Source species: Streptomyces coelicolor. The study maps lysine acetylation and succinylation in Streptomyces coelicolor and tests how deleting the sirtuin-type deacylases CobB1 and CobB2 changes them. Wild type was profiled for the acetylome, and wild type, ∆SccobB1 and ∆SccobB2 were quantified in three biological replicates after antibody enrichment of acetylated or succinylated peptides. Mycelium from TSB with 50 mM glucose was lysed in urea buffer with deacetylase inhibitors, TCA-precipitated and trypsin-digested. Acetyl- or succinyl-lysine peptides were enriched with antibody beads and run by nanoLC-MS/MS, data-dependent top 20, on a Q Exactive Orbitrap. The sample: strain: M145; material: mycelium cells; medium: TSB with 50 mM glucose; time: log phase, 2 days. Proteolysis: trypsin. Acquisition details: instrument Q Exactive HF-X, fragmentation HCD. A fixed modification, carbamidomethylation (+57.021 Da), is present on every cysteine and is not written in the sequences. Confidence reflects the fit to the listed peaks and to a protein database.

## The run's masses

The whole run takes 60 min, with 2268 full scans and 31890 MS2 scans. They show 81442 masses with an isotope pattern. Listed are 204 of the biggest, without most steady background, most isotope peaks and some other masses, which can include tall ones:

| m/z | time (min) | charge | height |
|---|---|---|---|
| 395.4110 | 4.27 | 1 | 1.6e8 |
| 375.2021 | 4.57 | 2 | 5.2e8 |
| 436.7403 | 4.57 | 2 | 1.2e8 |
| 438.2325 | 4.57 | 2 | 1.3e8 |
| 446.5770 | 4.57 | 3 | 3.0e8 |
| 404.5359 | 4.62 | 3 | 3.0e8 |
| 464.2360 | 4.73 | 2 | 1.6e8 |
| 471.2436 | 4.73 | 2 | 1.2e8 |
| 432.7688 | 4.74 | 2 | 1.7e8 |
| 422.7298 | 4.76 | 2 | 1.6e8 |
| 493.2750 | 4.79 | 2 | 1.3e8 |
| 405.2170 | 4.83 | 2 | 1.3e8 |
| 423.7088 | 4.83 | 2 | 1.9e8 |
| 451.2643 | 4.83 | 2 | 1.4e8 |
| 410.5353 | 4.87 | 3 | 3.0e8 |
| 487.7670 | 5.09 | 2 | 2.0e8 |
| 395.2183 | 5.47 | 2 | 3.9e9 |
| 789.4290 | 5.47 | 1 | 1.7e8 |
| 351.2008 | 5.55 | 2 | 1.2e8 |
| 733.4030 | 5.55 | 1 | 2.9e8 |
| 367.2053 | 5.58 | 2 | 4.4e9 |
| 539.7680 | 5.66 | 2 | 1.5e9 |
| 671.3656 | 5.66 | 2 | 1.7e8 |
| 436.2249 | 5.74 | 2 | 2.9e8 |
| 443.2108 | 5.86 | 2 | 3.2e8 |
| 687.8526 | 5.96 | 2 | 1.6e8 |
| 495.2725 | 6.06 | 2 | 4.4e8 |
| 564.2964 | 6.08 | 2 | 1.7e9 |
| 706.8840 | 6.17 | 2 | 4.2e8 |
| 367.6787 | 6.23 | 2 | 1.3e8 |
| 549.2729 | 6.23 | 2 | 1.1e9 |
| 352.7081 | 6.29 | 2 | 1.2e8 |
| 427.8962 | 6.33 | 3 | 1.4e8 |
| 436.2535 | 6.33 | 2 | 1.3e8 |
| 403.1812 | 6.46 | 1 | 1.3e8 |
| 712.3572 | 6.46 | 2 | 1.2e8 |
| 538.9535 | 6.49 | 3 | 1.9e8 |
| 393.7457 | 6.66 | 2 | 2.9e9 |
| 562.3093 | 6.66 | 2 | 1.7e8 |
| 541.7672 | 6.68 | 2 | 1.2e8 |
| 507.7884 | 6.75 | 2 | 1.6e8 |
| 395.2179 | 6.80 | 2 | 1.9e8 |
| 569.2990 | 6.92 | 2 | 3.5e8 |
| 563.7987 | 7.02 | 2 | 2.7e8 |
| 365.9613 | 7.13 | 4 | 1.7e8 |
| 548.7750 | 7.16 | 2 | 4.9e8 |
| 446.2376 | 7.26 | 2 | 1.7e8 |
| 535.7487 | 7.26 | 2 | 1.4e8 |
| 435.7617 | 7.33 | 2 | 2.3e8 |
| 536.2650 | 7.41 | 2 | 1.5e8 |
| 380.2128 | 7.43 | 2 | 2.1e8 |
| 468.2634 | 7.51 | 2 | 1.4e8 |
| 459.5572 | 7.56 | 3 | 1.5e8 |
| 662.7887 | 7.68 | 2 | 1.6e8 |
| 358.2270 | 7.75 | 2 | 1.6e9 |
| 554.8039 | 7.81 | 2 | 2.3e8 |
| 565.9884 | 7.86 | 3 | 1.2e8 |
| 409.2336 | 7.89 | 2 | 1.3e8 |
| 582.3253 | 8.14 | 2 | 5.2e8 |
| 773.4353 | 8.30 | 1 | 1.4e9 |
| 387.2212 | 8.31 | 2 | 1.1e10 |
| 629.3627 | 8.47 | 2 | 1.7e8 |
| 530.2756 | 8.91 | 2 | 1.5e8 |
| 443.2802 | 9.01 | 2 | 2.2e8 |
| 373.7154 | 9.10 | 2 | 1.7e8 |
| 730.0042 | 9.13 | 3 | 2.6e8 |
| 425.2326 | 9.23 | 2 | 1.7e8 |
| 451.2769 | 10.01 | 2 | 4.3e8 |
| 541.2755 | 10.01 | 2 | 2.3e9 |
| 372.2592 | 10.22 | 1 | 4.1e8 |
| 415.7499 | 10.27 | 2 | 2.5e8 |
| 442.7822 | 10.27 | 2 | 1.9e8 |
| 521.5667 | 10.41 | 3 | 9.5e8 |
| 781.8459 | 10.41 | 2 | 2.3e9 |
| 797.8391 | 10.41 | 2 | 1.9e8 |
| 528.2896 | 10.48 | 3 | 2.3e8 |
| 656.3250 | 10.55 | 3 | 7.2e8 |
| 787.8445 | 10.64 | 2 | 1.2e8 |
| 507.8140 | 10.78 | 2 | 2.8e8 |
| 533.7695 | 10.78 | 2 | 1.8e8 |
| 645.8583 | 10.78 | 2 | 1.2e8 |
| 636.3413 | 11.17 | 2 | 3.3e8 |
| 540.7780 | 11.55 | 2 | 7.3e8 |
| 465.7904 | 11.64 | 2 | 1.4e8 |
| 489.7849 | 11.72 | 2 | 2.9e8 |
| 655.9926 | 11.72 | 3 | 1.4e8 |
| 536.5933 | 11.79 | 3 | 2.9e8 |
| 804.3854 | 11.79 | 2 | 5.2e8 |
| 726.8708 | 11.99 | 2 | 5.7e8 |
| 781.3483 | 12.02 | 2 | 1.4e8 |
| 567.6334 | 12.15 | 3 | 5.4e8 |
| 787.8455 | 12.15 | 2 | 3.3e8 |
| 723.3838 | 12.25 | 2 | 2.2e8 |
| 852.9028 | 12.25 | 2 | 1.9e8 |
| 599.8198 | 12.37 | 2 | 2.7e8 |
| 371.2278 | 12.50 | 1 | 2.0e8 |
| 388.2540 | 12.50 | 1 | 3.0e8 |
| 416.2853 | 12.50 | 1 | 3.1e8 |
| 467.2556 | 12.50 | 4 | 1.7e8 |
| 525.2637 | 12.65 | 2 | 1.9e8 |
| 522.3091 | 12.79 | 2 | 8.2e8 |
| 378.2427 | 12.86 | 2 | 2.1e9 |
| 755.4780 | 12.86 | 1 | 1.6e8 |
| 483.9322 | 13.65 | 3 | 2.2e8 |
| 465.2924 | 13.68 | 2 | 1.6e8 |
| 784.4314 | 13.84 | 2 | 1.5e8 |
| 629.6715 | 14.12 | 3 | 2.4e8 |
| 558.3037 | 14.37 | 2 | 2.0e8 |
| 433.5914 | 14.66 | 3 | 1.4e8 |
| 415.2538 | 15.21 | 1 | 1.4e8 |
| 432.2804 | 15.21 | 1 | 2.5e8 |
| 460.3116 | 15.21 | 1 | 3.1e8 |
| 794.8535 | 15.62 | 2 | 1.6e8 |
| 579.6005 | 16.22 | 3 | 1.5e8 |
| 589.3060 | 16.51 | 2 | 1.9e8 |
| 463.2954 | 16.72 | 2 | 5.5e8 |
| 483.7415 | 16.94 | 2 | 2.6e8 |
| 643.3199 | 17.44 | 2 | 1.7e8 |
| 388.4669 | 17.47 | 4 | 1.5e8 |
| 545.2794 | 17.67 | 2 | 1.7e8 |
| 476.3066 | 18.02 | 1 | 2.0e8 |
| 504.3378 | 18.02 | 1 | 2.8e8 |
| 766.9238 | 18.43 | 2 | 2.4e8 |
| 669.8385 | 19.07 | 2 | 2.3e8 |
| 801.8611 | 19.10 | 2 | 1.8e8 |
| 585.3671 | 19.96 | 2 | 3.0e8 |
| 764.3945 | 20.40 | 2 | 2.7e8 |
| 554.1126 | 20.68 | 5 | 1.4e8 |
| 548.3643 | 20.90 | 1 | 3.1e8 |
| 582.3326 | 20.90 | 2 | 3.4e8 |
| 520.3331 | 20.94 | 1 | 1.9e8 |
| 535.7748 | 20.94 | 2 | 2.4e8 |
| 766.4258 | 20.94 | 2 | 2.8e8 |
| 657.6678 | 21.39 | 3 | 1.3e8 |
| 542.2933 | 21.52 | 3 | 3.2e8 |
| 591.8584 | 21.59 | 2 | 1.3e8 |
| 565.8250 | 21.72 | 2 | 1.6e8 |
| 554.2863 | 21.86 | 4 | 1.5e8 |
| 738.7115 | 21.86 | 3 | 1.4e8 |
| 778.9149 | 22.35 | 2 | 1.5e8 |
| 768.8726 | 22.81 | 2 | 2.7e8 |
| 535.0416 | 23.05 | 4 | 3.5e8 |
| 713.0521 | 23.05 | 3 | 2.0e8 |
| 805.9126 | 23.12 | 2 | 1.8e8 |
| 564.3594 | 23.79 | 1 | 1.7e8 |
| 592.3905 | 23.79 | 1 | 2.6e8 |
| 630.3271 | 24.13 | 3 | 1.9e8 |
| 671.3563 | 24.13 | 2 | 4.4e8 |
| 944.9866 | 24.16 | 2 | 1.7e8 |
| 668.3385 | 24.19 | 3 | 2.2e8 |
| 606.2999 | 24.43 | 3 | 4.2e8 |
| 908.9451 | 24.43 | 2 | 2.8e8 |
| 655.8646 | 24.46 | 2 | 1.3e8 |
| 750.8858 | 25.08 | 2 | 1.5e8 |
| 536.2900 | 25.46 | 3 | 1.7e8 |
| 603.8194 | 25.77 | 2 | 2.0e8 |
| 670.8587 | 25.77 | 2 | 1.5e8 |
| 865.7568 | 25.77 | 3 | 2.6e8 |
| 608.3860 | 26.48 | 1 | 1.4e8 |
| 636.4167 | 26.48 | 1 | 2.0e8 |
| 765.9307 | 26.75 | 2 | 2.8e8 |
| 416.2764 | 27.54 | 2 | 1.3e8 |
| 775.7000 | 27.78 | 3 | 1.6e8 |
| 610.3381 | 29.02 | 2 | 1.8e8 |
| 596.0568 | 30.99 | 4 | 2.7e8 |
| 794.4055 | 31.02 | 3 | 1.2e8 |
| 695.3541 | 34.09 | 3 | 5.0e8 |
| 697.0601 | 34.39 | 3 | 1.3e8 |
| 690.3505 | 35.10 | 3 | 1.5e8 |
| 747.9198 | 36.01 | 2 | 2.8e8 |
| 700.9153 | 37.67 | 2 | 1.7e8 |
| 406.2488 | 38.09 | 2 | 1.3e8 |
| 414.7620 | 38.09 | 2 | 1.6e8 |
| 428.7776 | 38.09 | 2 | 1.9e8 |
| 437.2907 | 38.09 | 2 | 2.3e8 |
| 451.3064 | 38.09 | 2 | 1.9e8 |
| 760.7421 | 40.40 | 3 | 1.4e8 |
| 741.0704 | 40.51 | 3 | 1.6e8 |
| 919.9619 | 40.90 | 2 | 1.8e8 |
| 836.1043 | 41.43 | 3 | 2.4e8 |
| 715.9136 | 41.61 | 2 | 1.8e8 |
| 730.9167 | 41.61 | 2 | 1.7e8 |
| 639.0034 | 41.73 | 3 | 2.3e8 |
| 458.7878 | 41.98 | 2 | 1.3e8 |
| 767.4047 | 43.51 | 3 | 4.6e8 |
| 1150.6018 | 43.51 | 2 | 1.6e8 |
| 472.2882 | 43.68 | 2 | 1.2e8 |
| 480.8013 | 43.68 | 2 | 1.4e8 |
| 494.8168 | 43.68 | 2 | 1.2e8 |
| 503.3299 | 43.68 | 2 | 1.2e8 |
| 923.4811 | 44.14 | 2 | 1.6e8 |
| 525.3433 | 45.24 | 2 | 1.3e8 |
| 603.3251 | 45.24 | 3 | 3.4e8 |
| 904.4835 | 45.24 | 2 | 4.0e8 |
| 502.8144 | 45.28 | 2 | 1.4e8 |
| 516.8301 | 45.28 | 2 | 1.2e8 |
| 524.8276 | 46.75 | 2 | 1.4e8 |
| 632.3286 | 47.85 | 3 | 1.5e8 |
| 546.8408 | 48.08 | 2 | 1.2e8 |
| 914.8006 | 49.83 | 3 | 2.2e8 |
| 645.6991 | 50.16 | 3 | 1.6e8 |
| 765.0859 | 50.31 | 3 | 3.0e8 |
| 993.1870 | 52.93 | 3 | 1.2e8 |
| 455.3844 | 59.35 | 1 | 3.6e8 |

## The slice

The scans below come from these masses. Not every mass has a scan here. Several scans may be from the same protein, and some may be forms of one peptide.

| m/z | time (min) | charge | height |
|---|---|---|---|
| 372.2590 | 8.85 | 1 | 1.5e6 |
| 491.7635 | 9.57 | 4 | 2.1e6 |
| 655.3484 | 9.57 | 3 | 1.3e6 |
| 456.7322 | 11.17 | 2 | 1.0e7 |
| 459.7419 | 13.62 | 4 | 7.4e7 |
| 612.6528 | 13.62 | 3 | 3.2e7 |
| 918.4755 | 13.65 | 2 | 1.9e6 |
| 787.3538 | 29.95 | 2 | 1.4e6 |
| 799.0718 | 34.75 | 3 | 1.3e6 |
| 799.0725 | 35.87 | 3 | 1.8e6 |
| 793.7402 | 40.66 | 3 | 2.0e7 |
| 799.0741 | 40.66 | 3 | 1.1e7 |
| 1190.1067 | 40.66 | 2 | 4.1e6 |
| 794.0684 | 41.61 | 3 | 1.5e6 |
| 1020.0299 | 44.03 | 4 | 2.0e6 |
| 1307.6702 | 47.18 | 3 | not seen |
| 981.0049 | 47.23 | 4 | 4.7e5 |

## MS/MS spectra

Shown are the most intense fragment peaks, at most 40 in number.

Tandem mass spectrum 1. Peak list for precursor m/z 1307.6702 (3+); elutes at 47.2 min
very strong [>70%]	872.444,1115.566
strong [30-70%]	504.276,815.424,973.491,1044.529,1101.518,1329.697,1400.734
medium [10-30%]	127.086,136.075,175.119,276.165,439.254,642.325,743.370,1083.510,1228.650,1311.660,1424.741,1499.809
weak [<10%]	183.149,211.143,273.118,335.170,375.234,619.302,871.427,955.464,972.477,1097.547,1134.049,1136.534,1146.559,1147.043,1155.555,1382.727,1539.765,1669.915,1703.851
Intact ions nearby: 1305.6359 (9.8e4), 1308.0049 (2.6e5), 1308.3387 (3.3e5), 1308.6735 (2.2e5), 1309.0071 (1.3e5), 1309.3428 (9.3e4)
Suggested sequence: LEVYHTQTEPIIDYYK[+42.0106]SQGLVATIAATGPVDEVTR as its M+1 isotope, 98%
From: Adenylate kinase (adk, P43414)
Annotation:
y1 175.119
y2 276.165
y3 375.234
y4 504.276
y5 619.302
y7 815.424
y8 872.444
y9 973.491
y10 1044.529
y11 1115.566
y12 1228.650
y13 1329.697
y14 1400.734
y15 1499.809
y17 1669.915
b5 642.325
b6 743.370
b7 871.427
b8 972.477
b9 1101.518
b11 1311.660
b12 1424.741
b13 1539.765
y11-H2O 1097.547
y14-H2O 1382.727
b9-H2O 1083.510
PI-CO internal 183.149
PI internal 211.143
SQG internal 273.118
PIID internal 439.254
imm Y 136.075

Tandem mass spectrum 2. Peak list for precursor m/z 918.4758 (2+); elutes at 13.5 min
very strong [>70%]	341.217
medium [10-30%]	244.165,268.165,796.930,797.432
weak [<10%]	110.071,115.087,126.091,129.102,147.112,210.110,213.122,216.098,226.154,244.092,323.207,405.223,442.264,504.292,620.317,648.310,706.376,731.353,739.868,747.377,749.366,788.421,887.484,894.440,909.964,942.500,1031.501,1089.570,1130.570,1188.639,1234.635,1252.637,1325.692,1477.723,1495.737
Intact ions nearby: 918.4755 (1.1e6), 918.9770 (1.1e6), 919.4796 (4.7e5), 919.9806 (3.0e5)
Suggested sequence: NEPK[+42.0106]HVFHVTYTPPK, 99%
From: Adenylate kinase (adk, P43414)
Annotation:
y1 147.112
y2 244.165
y3 341.217
y4 442.264
y6 706.376
y8 942.500
y9 1089.570
y10 1188.639
y11 1325.692
y13(2+) 796.930
b2 244.092
b5 648.310
b6 747.377
b7 894.440
b8 1031.501
b9 1130.570
b12 1495.737
y1-H2O 129.102
y2-H2O 226.154
y3-H2O 323.207
y7-NH3 788.421
b12-H2O 1477.723
a2 216.098
a5 620.317
precursor-NH3(2+) 909.964
PK[+42.0106] internal 268.165
PK[+42.0106]H internal 405.223
PK[+42.0106]HV internal 504.292
imm H 110.071
imm K(ac)-NH3 126.091
y13(2+) 13C 797.432

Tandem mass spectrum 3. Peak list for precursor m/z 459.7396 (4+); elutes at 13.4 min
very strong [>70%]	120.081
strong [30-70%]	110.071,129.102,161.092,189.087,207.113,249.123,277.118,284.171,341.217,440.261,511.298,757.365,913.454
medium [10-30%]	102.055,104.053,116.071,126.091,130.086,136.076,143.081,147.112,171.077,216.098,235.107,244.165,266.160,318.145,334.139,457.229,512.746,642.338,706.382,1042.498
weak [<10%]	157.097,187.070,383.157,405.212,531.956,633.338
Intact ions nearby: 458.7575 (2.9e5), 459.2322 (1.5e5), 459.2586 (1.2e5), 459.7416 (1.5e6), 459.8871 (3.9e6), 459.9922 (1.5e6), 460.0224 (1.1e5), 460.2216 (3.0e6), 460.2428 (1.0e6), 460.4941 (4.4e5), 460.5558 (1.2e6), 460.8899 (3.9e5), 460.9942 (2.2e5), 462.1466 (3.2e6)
Same neutral mass as scan 2, in a different charge state and at about the same time. The peaks in common include scan 2's y1, y2, y3 and y6.
Suggested sequence: NEPK[+42.0106]HVFHVTYTPPK, 90%
From: Adenylate kinase (adk, P43414)
Annotation:
y1 147.112
y2 244.165
y3 341.217
y6 706.382
y1-H2O 129.102
y1-NH3 130.086
a2 216.098
imm E 102.055
imm H 110.071
imm F 120.081
imm K(ac)-NH3 126.091
imm Y 136.076
Further peaks fit a co-eluting peptide: TSFEGVDMAGVHK, charge 3, m/z 459.89; its peaks: b2 189.087, y2 284.171, y4 440.261, y5 511.298, y6 642.338, y7 757.365, y9 913.454, y10 1042.498

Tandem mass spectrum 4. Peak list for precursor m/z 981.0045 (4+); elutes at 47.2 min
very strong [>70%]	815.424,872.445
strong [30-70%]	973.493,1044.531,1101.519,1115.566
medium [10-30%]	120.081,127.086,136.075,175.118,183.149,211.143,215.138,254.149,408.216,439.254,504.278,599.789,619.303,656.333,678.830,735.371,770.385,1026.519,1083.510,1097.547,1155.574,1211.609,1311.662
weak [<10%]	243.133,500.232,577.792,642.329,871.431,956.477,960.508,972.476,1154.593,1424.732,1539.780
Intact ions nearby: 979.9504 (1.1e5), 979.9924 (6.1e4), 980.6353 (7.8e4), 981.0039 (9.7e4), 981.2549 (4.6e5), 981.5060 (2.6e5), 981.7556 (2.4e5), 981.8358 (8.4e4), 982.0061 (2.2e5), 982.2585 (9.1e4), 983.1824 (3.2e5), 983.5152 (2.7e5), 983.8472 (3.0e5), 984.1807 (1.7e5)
Suggested sequence: LEVYHTQTEPIIDYYK[+42.0106]SQGLVATIAATGPVDEVTR as its M+1 isotope, 95%
From: Adenylate kinase (adk, P43414)
Annotation:
y1 175.118
y4 504.278
y5 619.303
y7 815.424
y7(2+) 408.216
y8 872.445
y9 973.493
y10 1044.531
y11 1115.566
b2 243.133
b5 642.329
b7 871.431
b8 972.476
b9 1101.519
b10(2+) 599.789
b11 1311.662
b11(2+) 656.333
b12 1424.732
b13 1539.780
b13(2+) 770.385
y10-H2O 1026.519
y11-H2O 1097.547
b9-H2O 1083.510
a2 215.138
PI-CO internal 183.149
PI internal 211.143
GPV internal 254.149
PIID internal 439.254
imm Y 136.075

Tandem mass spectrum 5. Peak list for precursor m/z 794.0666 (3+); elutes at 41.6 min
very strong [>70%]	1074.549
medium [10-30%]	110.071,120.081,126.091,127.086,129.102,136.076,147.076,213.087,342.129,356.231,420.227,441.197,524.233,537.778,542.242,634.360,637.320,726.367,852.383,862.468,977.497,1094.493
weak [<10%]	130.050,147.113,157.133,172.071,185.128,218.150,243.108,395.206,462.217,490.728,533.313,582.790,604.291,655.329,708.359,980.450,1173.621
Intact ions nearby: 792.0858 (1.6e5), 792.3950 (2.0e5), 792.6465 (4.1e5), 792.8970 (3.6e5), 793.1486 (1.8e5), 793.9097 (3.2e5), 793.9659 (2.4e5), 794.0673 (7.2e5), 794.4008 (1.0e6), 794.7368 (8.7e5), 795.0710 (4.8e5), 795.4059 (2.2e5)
Suggested sequence: LAK[+27.9949]SYM[+15.9949]NAGNLVPDEVTIAMAK, 65%; alternatively LAKS[+27.9949]YM[+15.9949]NAGNLVPDEVTIAMAK, 10%; alternatively another sequence or form, 25%
From: Adenylate kinase (adk, P43414), if the peptide is right
Annotation (top candidate):
y1 147.113
y2 218.150
y4 420.227
y5 533.313
y6 634.360
y8 862.468
y9 977.497
y10 1074.549
y10(2+) 537.778
y11 1173.621
b2 185.128
b8(2+) 462.217
b9 980.450
b9(2+) 490.728
b10 1094.493
b11(2+) 604.291
y1-H2O 129.102
a2 157.133
GN internal 172.071
PD internal 213.087
NAG internal 243.108
PDE internal 342.129
VPDE internal 441.197
PDEVT internal 542.242
PDEVTI internal 655.329
imm Y 136.076

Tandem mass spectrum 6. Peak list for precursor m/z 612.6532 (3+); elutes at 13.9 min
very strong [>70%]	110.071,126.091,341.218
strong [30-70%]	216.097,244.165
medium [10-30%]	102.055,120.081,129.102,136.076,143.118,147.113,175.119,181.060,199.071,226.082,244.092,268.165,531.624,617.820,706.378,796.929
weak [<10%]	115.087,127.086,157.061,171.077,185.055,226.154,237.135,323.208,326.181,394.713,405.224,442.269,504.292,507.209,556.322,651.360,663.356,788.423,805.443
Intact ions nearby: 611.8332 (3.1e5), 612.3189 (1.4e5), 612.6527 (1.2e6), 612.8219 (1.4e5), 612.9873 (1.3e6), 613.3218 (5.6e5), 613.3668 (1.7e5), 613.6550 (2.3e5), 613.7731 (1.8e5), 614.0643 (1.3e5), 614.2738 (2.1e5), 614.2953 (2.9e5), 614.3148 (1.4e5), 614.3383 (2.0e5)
Same neutral mass as scan 2, at another charge and at about the same time. Recurring here: scan 2's b2, y1, y2, y3, y4, y6 and y13(2+).
Suggested sequence: NEPK[+42.0106]HVFHVTYTPPK, 99%
From: Adenylate kinase (adk, P43414)
Annotation:
y1 147.113
y2 244.165
y3 341.218
y4 442.269
y6 706.378
y7 805.443
y11(2+) 663.356
y13(2+) 796.929
y13(3+) 531.624
b2 244.092
y1-H2O 129.102
y2-H2O 226.154
y3-H2O 323.208
y7-NH3 788.423
y7-NH3(2+) 394.713
b2-H2O 226.082
a2 216.097
HV internal 237.135
PK[+42.0106] internal 268.165
PK[+42.0106]H internal 405.224
PK[+42.0106]HV internal 504.292
PK[+42.0106]HVF internal 651.360
imm E 102.055
imm H 110.071
imm F 120.081
imm K(ac)-NH3 126.091
imm Y 136.076
imm K(ac) 143.118

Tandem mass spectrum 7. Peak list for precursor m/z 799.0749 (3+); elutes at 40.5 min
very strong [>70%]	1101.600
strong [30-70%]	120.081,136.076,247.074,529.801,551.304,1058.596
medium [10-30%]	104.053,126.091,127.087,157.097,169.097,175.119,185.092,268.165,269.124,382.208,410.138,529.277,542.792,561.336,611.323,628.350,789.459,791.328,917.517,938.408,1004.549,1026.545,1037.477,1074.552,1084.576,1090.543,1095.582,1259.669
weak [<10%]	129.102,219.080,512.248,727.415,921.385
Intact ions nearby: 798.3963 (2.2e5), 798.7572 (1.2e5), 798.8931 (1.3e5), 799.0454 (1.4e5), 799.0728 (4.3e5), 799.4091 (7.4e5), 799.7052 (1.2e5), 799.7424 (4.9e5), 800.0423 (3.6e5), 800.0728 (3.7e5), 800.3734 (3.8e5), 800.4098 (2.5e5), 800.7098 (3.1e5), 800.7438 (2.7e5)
Suggested sequence: none found

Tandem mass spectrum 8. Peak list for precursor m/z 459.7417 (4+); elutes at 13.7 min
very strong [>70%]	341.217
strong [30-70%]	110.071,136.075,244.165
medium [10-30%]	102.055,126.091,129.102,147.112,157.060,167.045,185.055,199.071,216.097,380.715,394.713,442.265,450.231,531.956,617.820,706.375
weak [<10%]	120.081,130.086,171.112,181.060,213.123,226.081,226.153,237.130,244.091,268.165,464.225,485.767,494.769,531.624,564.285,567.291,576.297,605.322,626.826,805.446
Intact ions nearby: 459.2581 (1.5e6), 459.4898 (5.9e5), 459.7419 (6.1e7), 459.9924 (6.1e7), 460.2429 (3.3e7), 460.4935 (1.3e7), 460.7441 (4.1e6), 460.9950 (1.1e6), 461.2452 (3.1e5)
Same neutral mass as scan 6, at another charge and at about the same time. Shared peaks include that scan's b2, y1, y2, y3, y4, y6, y7 and y13(3+).
Suggested sequence: NEPK[+42.0106]HVFHVTYTPPK, 99%
From: Adenylate kinase (adk, P43414)
Annotation:
y1 147.112
y2 244.165
y3 341.217
y3(2+) 171.112
y4 442.265
y5 605.322
y6 706.375
y7 805.446
y13(3+) 531.624
b2 244.091
y1-H2O 129.102
y1-NH3 130.086
y2-H2O 226.153
y4-NH3(2+) 213.123
y7-NH3(2+) 394.713
b2-H2O 226.081
a2 216.097
PK[+42.0106] internal 268.165
imm E 102.055
imm H 110.071
imm F 120.081
imm K(ac)-NH3 126.091
imm Y 136.075
y13(3+) 13C 531.956

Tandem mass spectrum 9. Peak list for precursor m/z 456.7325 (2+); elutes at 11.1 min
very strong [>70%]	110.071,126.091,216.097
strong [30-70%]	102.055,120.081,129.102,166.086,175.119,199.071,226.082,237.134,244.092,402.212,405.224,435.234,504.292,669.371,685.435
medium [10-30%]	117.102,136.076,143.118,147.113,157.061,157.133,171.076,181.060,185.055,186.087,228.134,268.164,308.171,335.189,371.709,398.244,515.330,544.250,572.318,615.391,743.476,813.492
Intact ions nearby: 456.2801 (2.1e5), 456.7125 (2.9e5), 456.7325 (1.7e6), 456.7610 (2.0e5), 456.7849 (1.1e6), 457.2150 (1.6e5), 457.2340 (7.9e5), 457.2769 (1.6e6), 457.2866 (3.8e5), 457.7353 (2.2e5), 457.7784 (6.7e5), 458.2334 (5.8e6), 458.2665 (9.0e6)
Relative to scan 2, the neutral mass is about 923.49 Da lighter. Recurring here: scan 2's b2. Shifted by that mass, divided by the ion's charge: that scan's y9 to 166.086 (y1 here), y11 to 402.212 (y3 here), y13(2+) to 335.189 (y5(2+) here).
Suggested sequence: NEPK[+42.0106]HVF, 95%
From: Adenylate kinase (adk, P43414)
Annotation:
y1 166.086
y3 402.212
y4 572.318
y5 669.371
y5(2+) 335.189
b2 244.092
b2-H2O 226.082
a2 216.097
PK[+42.0106]H internal 405.224
PK[+42.0106]HV internal 504.292
imm E 102.055
imm H 110.071
imm F 120.081
imm K(ac)-NH3 126.091
imm K(ac) 143.118

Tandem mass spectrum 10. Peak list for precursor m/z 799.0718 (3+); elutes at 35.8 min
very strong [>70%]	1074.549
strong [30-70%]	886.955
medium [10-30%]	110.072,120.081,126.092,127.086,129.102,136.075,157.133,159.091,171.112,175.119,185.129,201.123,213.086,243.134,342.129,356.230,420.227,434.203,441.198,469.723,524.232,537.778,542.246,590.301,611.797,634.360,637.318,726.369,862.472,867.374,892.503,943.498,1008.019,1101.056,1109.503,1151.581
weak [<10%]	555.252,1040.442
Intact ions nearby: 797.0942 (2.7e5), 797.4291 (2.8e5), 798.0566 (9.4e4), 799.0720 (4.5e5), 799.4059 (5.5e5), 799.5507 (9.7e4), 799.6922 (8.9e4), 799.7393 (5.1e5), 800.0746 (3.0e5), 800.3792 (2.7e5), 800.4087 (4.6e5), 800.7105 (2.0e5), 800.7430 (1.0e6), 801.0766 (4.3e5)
Suggested sequence: LAK[+43.0058]SYM[+15.9949]NAGNLVPDEVTIAMAK, 35%; alternatively another sequence or form, 65%
From: Adenylate kinase (adk, P43414), if the peptide is right
Annotation:
y4 420.227
y6 634.360
y8 862.472
y10 1074.549
y10(2+) 537.778
b2 185.129
b3 356.230
b7(2+) 434.203
b8(2+) 469.723
b10 1109.503
b10(2+) 555.252
b11(2+) 611.797
y1-H2O 129.102
y2-NH3 201.123
a2 157.133
PD internal 213.086
PDE internal 342.129
VPDE internal 441.198
PDEVT internal 542.246
imm Y 136.075

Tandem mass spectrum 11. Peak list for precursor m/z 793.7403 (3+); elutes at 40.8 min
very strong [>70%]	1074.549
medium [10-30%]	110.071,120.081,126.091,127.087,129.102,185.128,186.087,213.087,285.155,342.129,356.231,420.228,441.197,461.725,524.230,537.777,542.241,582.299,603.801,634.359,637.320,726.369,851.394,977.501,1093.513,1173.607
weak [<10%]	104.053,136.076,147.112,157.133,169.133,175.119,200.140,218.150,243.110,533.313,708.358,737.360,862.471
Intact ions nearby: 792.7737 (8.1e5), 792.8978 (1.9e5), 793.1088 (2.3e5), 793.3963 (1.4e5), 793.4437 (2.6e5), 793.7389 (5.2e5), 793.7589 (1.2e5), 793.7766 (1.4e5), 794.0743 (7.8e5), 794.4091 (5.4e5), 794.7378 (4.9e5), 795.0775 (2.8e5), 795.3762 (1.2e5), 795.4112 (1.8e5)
Suggested sequence: LAK[+43.0058]SYMNAGNLVPDEVTIAMAK, 85%; alternatively another sequence or form, 15%
From: Adenylate kinase (adk, P43414)
Annotation:
y1 147.112
y2 218.150
y4 420.228
y5 533.313
y6 634.359
y8 862.471
y9 977.501
y10 1074.549
y10(2+) 537.777
y11 1173.607
b2 185.128
b3 356.231
b6 737.360
b7 851.394
b8(2+) 461.725
b10 1093.513
b11(2+) 603.801
y1-H2O 129.102
y2-H2O 200.140
a2 157.133
NA internal 186.087
PD internal 213.087
NAG internal 243.110
GNL internal 285.155
PDE internal 342.129
VPDE internal 441.197
imm M 104.053
imm Y 136.076

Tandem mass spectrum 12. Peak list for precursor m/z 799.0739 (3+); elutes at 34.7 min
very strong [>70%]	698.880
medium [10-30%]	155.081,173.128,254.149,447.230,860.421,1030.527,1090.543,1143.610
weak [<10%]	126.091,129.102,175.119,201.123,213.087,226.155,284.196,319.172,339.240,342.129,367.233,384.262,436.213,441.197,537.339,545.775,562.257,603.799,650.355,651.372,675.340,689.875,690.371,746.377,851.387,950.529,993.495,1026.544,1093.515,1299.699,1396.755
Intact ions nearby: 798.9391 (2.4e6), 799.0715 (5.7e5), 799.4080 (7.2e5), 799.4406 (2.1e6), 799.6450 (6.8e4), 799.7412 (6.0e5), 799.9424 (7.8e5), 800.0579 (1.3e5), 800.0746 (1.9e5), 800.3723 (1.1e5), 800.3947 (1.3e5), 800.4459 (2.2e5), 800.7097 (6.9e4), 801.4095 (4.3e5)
Suggested sequence: LAK[+43.0058]SYMNAGNLVPDEVTIAM[+15.9949]AK, 25%; alternatively [+43.0058]-LAKSYMNAGNLVPDEVTIAM[+15.9949]AK, 15%; alternatively another sequence or form, 60%
From: Adenylate kinase (adk, P43414), if the peptide is right
Annotation (top candidate):
y6 650.355
y9 993.495
y10 1090.543
y10(2+) 545.775
b10 1093.515
b11(2+) 603.799
y1-H2O 129.102
y2-NH3 201.123
y10-CH4SO 1026.544

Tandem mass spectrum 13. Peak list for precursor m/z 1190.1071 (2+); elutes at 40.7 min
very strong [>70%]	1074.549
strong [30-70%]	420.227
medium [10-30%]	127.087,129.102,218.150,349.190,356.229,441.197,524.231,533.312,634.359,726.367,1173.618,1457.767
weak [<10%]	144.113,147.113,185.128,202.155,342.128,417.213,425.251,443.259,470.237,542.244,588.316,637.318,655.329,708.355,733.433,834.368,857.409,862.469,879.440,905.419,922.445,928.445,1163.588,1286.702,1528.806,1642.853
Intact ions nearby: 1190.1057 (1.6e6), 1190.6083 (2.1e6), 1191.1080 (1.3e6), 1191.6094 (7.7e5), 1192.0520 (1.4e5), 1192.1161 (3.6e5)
Same neutral mass as scan 11, at another charge and at about the same time. Recurring here: that scan's y1, y2, y4, y5, y6, y8, y10 and y11.
Suggested sequence: LAK[+43.0058]SYMNAGNLVPDEVTIAMAK, 90%
From: Adenylate kinase (adk, P43414)
Annotation:
y1 147.113
y2 218.150
y3 349.190
y4 420.227
y5 533.312
y6 634.359
y7 733.433
y8 862.469
y10 1074.549
y11 1173.618
y12 1286.702
y14 1457.767
y15 1528.806
y16 1642.853
b2 185.128
b3 356.229
b4 443.259
b8 922.445
y1-H2O 129.102
b4-H2O 425.251
b5-H2O 588.316
b8-NH3 905.419
PDE internal 342.128
TIAM internal 417.213
VPDE internal 441.197
PDEVT internal 542.244
PDEVTI internal 655.329

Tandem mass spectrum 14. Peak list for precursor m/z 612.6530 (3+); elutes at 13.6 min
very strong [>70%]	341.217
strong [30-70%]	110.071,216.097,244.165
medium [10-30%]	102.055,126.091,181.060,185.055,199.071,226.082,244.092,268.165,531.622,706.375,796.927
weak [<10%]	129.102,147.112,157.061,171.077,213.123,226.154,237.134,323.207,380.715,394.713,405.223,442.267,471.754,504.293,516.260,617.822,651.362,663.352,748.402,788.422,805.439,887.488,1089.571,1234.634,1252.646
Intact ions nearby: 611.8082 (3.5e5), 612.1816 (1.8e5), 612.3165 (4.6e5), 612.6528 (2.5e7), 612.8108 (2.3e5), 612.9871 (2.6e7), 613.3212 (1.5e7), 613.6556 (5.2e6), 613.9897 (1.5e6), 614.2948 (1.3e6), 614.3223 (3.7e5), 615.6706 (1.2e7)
Same neutral mass as scan 2, in a different charge state and at about the same time. Recurring here: scan 2's b2, y1, y2, y3, y4, y6, y9 and y13(2+).
Suggested sequence: NEPK[+42.0106]HVFHVTYTPPK, 99%
From: Adenylate kinase (adk, P43414)
Annotation:
y1 147.112
y2 244.165
y3 341.217
y4 442.267
y6 706.375
y7 805.439
y8(2+) 471.754
y9 1089.571
y11(2+) 663.352
y12(2+) 748.402
y13(2+) 796.927
y13(3+) 531.622
b2 244.092
b8(2+) 516.260
y1-H2O 129.102
y2-H2O 226.154
y3-H2O 323.207
y4-NH3(2+) 213.123
y7-NH3 788.422
y7-NH3(2+) 394.713
b2-H2O 226.082
a2 216.097
HV internal 237.134
PK[+42.0106] internal 268.165
PK[+42.0106]H internal 405.223
PK[+42.0106]HV internal 504.293
PK[+42.0106]HVF internal 651.362
imm E 102.055
imm H 110.071
imm K(ac)-NH3 126.091

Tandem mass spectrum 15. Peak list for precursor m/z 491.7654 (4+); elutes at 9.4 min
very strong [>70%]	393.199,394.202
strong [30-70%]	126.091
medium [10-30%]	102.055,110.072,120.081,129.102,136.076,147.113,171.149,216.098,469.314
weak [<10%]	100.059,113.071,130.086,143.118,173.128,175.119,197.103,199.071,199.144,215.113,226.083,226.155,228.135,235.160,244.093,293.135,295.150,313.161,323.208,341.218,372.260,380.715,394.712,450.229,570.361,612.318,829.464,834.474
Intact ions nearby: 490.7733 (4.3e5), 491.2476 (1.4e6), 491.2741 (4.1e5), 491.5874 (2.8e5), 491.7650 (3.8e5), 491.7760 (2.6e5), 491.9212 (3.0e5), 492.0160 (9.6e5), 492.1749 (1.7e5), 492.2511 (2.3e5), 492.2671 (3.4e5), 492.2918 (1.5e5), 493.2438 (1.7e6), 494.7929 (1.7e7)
Relative to scan 6, this peptide measures about 128.09 Da heavier. The peaks in common include scan 6's b2 and y1. Moved by the same mass: that scan's y2 to 372.260 (y3 here), y3 to 469.314 (y4 here), y4 to 570.361 (y5 here), y6 to 834.474 (y7 here).
Suggested sequence: NEPK[+42.0106]HVFHVTYTPPKK, 90%
From: Adenylate kinase (adk, P43414)
Annotation:
y1 147.113
y3 372.260
y4 469.314
y4(2+) 235.160
y5 570.361
y7 834.474
b2 244.093
y1-H2O 129.102
y1-NH3 130.086
b2-H2O 226.083
a2 216.098
PPK internal 323.208
imm E 102.055
imm H 110.072
imm F 120.081
imm K(ac)-NH3 126.091
imm Y 136.076
imm K(ac) 143.118

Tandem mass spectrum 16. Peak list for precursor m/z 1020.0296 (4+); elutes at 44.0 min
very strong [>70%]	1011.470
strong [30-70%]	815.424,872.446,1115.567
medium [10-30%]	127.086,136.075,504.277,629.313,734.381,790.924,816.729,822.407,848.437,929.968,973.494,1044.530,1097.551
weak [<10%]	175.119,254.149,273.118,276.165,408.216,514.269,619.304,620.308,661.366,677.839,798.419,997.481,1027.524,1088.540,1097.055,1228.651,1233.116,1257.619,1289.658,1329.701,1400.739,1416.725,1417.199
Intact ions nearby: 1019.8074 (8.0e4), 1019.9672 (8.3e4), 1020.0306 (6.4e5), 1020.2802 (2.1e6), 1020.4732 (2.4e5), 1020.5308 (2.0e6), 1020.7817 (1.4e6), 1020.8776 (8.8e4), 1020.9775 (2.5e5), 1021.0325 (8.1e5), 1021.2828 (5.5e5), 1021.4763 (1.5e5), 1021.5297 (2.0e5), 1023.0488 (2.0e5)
Suggested sequence: RLEVYHTQTEPIIDYYK[+43.0058]SQGLVATIAATGPVDEVTR, 90%
From: Adenylate kinase (adk, P43414)
Annotation:
y1 175.119
y2 276.165
y4 504.277
y5 619.304
y7 815.424
y7(2+) 408.216
y8 872.446
y9 973.494
y10 1044.530
y11 1115.567
y12 1228.651
y13 1329.701
y14 1400.739
b5 661.366
b6 798.419
b8 1027.524
b8(2+) 514.269
b10 1257.619
b10(2+) 629.313
b11(2+) 677.839
b12(2+) 734.381
b13(2+) 790.924
b14(2+) 848.437
b15(2+) 929.968
b17(2+) 1097.055
b20(2+) 1233.116
b20(3+) 822.407
b21(2+) 1289.658
y11-H2O 1097.551
b2-NH3(2+) 127.086
b17-NH3(2+) 1088.540
GPV internal 254.149
SQG internal 273.118
imm Y 136.075

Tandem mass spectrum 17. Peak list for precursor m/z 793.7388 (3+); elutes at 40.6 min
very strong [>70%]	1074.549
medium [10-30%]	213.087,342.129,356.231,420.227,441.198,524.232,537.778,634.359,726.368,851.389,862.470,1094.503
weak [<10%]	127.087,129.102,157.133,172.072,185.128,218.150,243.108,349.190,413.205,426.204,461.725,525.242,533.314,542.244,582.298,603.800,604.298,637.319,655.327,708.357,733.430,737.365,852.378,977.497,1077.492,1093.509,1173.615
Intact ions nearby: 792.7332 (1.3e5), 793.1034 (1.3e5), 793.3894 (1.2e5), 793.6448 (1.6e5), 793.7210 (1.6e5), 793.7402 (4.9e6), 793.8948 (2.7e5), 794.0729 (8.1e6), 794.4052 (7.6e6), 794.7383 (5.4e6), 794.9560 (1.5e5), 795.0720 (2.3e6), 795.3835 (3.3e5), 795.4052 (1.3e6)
The same precursor as scan 11 and at about the same time. Shared peaks include scan 11's y4, y5, y6, y8, y9, y10, y10(2+) and y11.
Suggested sequence: LAK[+43.0058]SYMNAGNLVPDEVTIAMAK, 90%
From: Adenylate kinase (adk, P43414)
Annotation:
y2 218.150
y3 349.190
y4 420.227
y5 533.314
y6 634.359
y7 733.430
y8 862.470
y9 977.497
y10 1074.549
y10(2+) 537.778
y11 1173.615
b2 185.128
b3 356.231
b6 737.365
b7(2+) 426.204
b8(2+) 461.725
b10 1093.509
b11(2+) 603.800
y1-H2O 129.102
a2 157.133
GN internal 172.072
PD internal 213.087
NAG internal 243.108
PDE internal 342.129
VPDE internal 441.198
PDEVT internal 542.244
PDEVTI internal 655.327
b11(2+) 13C 604.298
b10 13C 1094.503

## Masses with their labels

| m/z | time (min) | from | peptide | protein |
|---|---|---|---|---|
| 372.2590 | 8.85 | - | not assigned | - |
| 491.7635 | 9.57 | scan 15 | NEPK[+42.0106]HVFHVTYTPPKK | adk |
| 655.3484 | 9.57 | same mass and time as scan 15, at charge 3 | NEPK[+42.0106]HVFHVTYTPPKK | adk |
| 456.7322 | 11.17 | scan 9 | NEPK[+42.0106]HVF | adk |
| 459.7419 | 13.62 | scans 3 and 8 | NEPK[+42.0106]HVFHVTYTPPK | adk |
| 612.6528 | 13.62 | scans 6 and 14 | NEPK[+42.0106]HVFHVTYTPPK | adk |
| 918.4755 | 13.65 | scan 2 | NEPK[+42.0106]HVFHVTYTPPK | adk |
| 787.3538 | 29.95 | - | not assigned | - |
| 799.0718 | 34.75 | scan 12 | LAK[+43.0058]SYMNAGNLVPDEVTIAM[+15.9949]AK (only a guess) | adk, if the peptide is right |
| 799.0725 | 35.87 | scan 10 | LAK[+43.0058]SYM[+15.9949]NAGNLVPDEVTIAMAK (only a guess) | adk, if the peptide is right |
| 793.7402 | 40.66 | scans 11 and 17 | LAK[+43.0058]SYMNAGNLVPDEVTIAMAK | adk |
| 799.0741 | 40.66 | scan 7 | not assigned | - |
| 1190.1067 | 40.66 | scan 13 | LAK[+43.0058]SYMNAGNLVPDEVTIAMAK | adk |
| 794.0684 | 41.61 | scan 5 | LAK[+27.9949]SYM[+15.9949]NAGNLVPDEVTIAMAK (uncertain) | adk, if the peptide is right |
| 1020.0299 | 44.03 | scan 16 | RLEVYHTQTEPIIDYYK[+43.0058]SQGLVATIAATGPVDEVTR | adk |
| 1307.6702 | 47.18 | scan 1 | LEVYHTQTEPIIDYYK[+42.0106]SQGLVATIAATGPVDEVTR as its M+1 isotope | adk |
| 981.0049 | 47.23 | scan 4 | LEVYHTQTEPIIDYYK[+42.0106]SQGLVATIAATGPVDEVTR as its M+1 isotope | adk |

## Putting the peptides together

- Scans 1, 2, 3, 4, 6, 8, 9, 11, 13, 14, 15, 16 and 17: 6 peptides of Adenylate kinase (adk, P43414). These scans cover residues 48-69, 132-147 and 172-207 of its 217 residues. Scans 5, 10 and 12 may belong here too.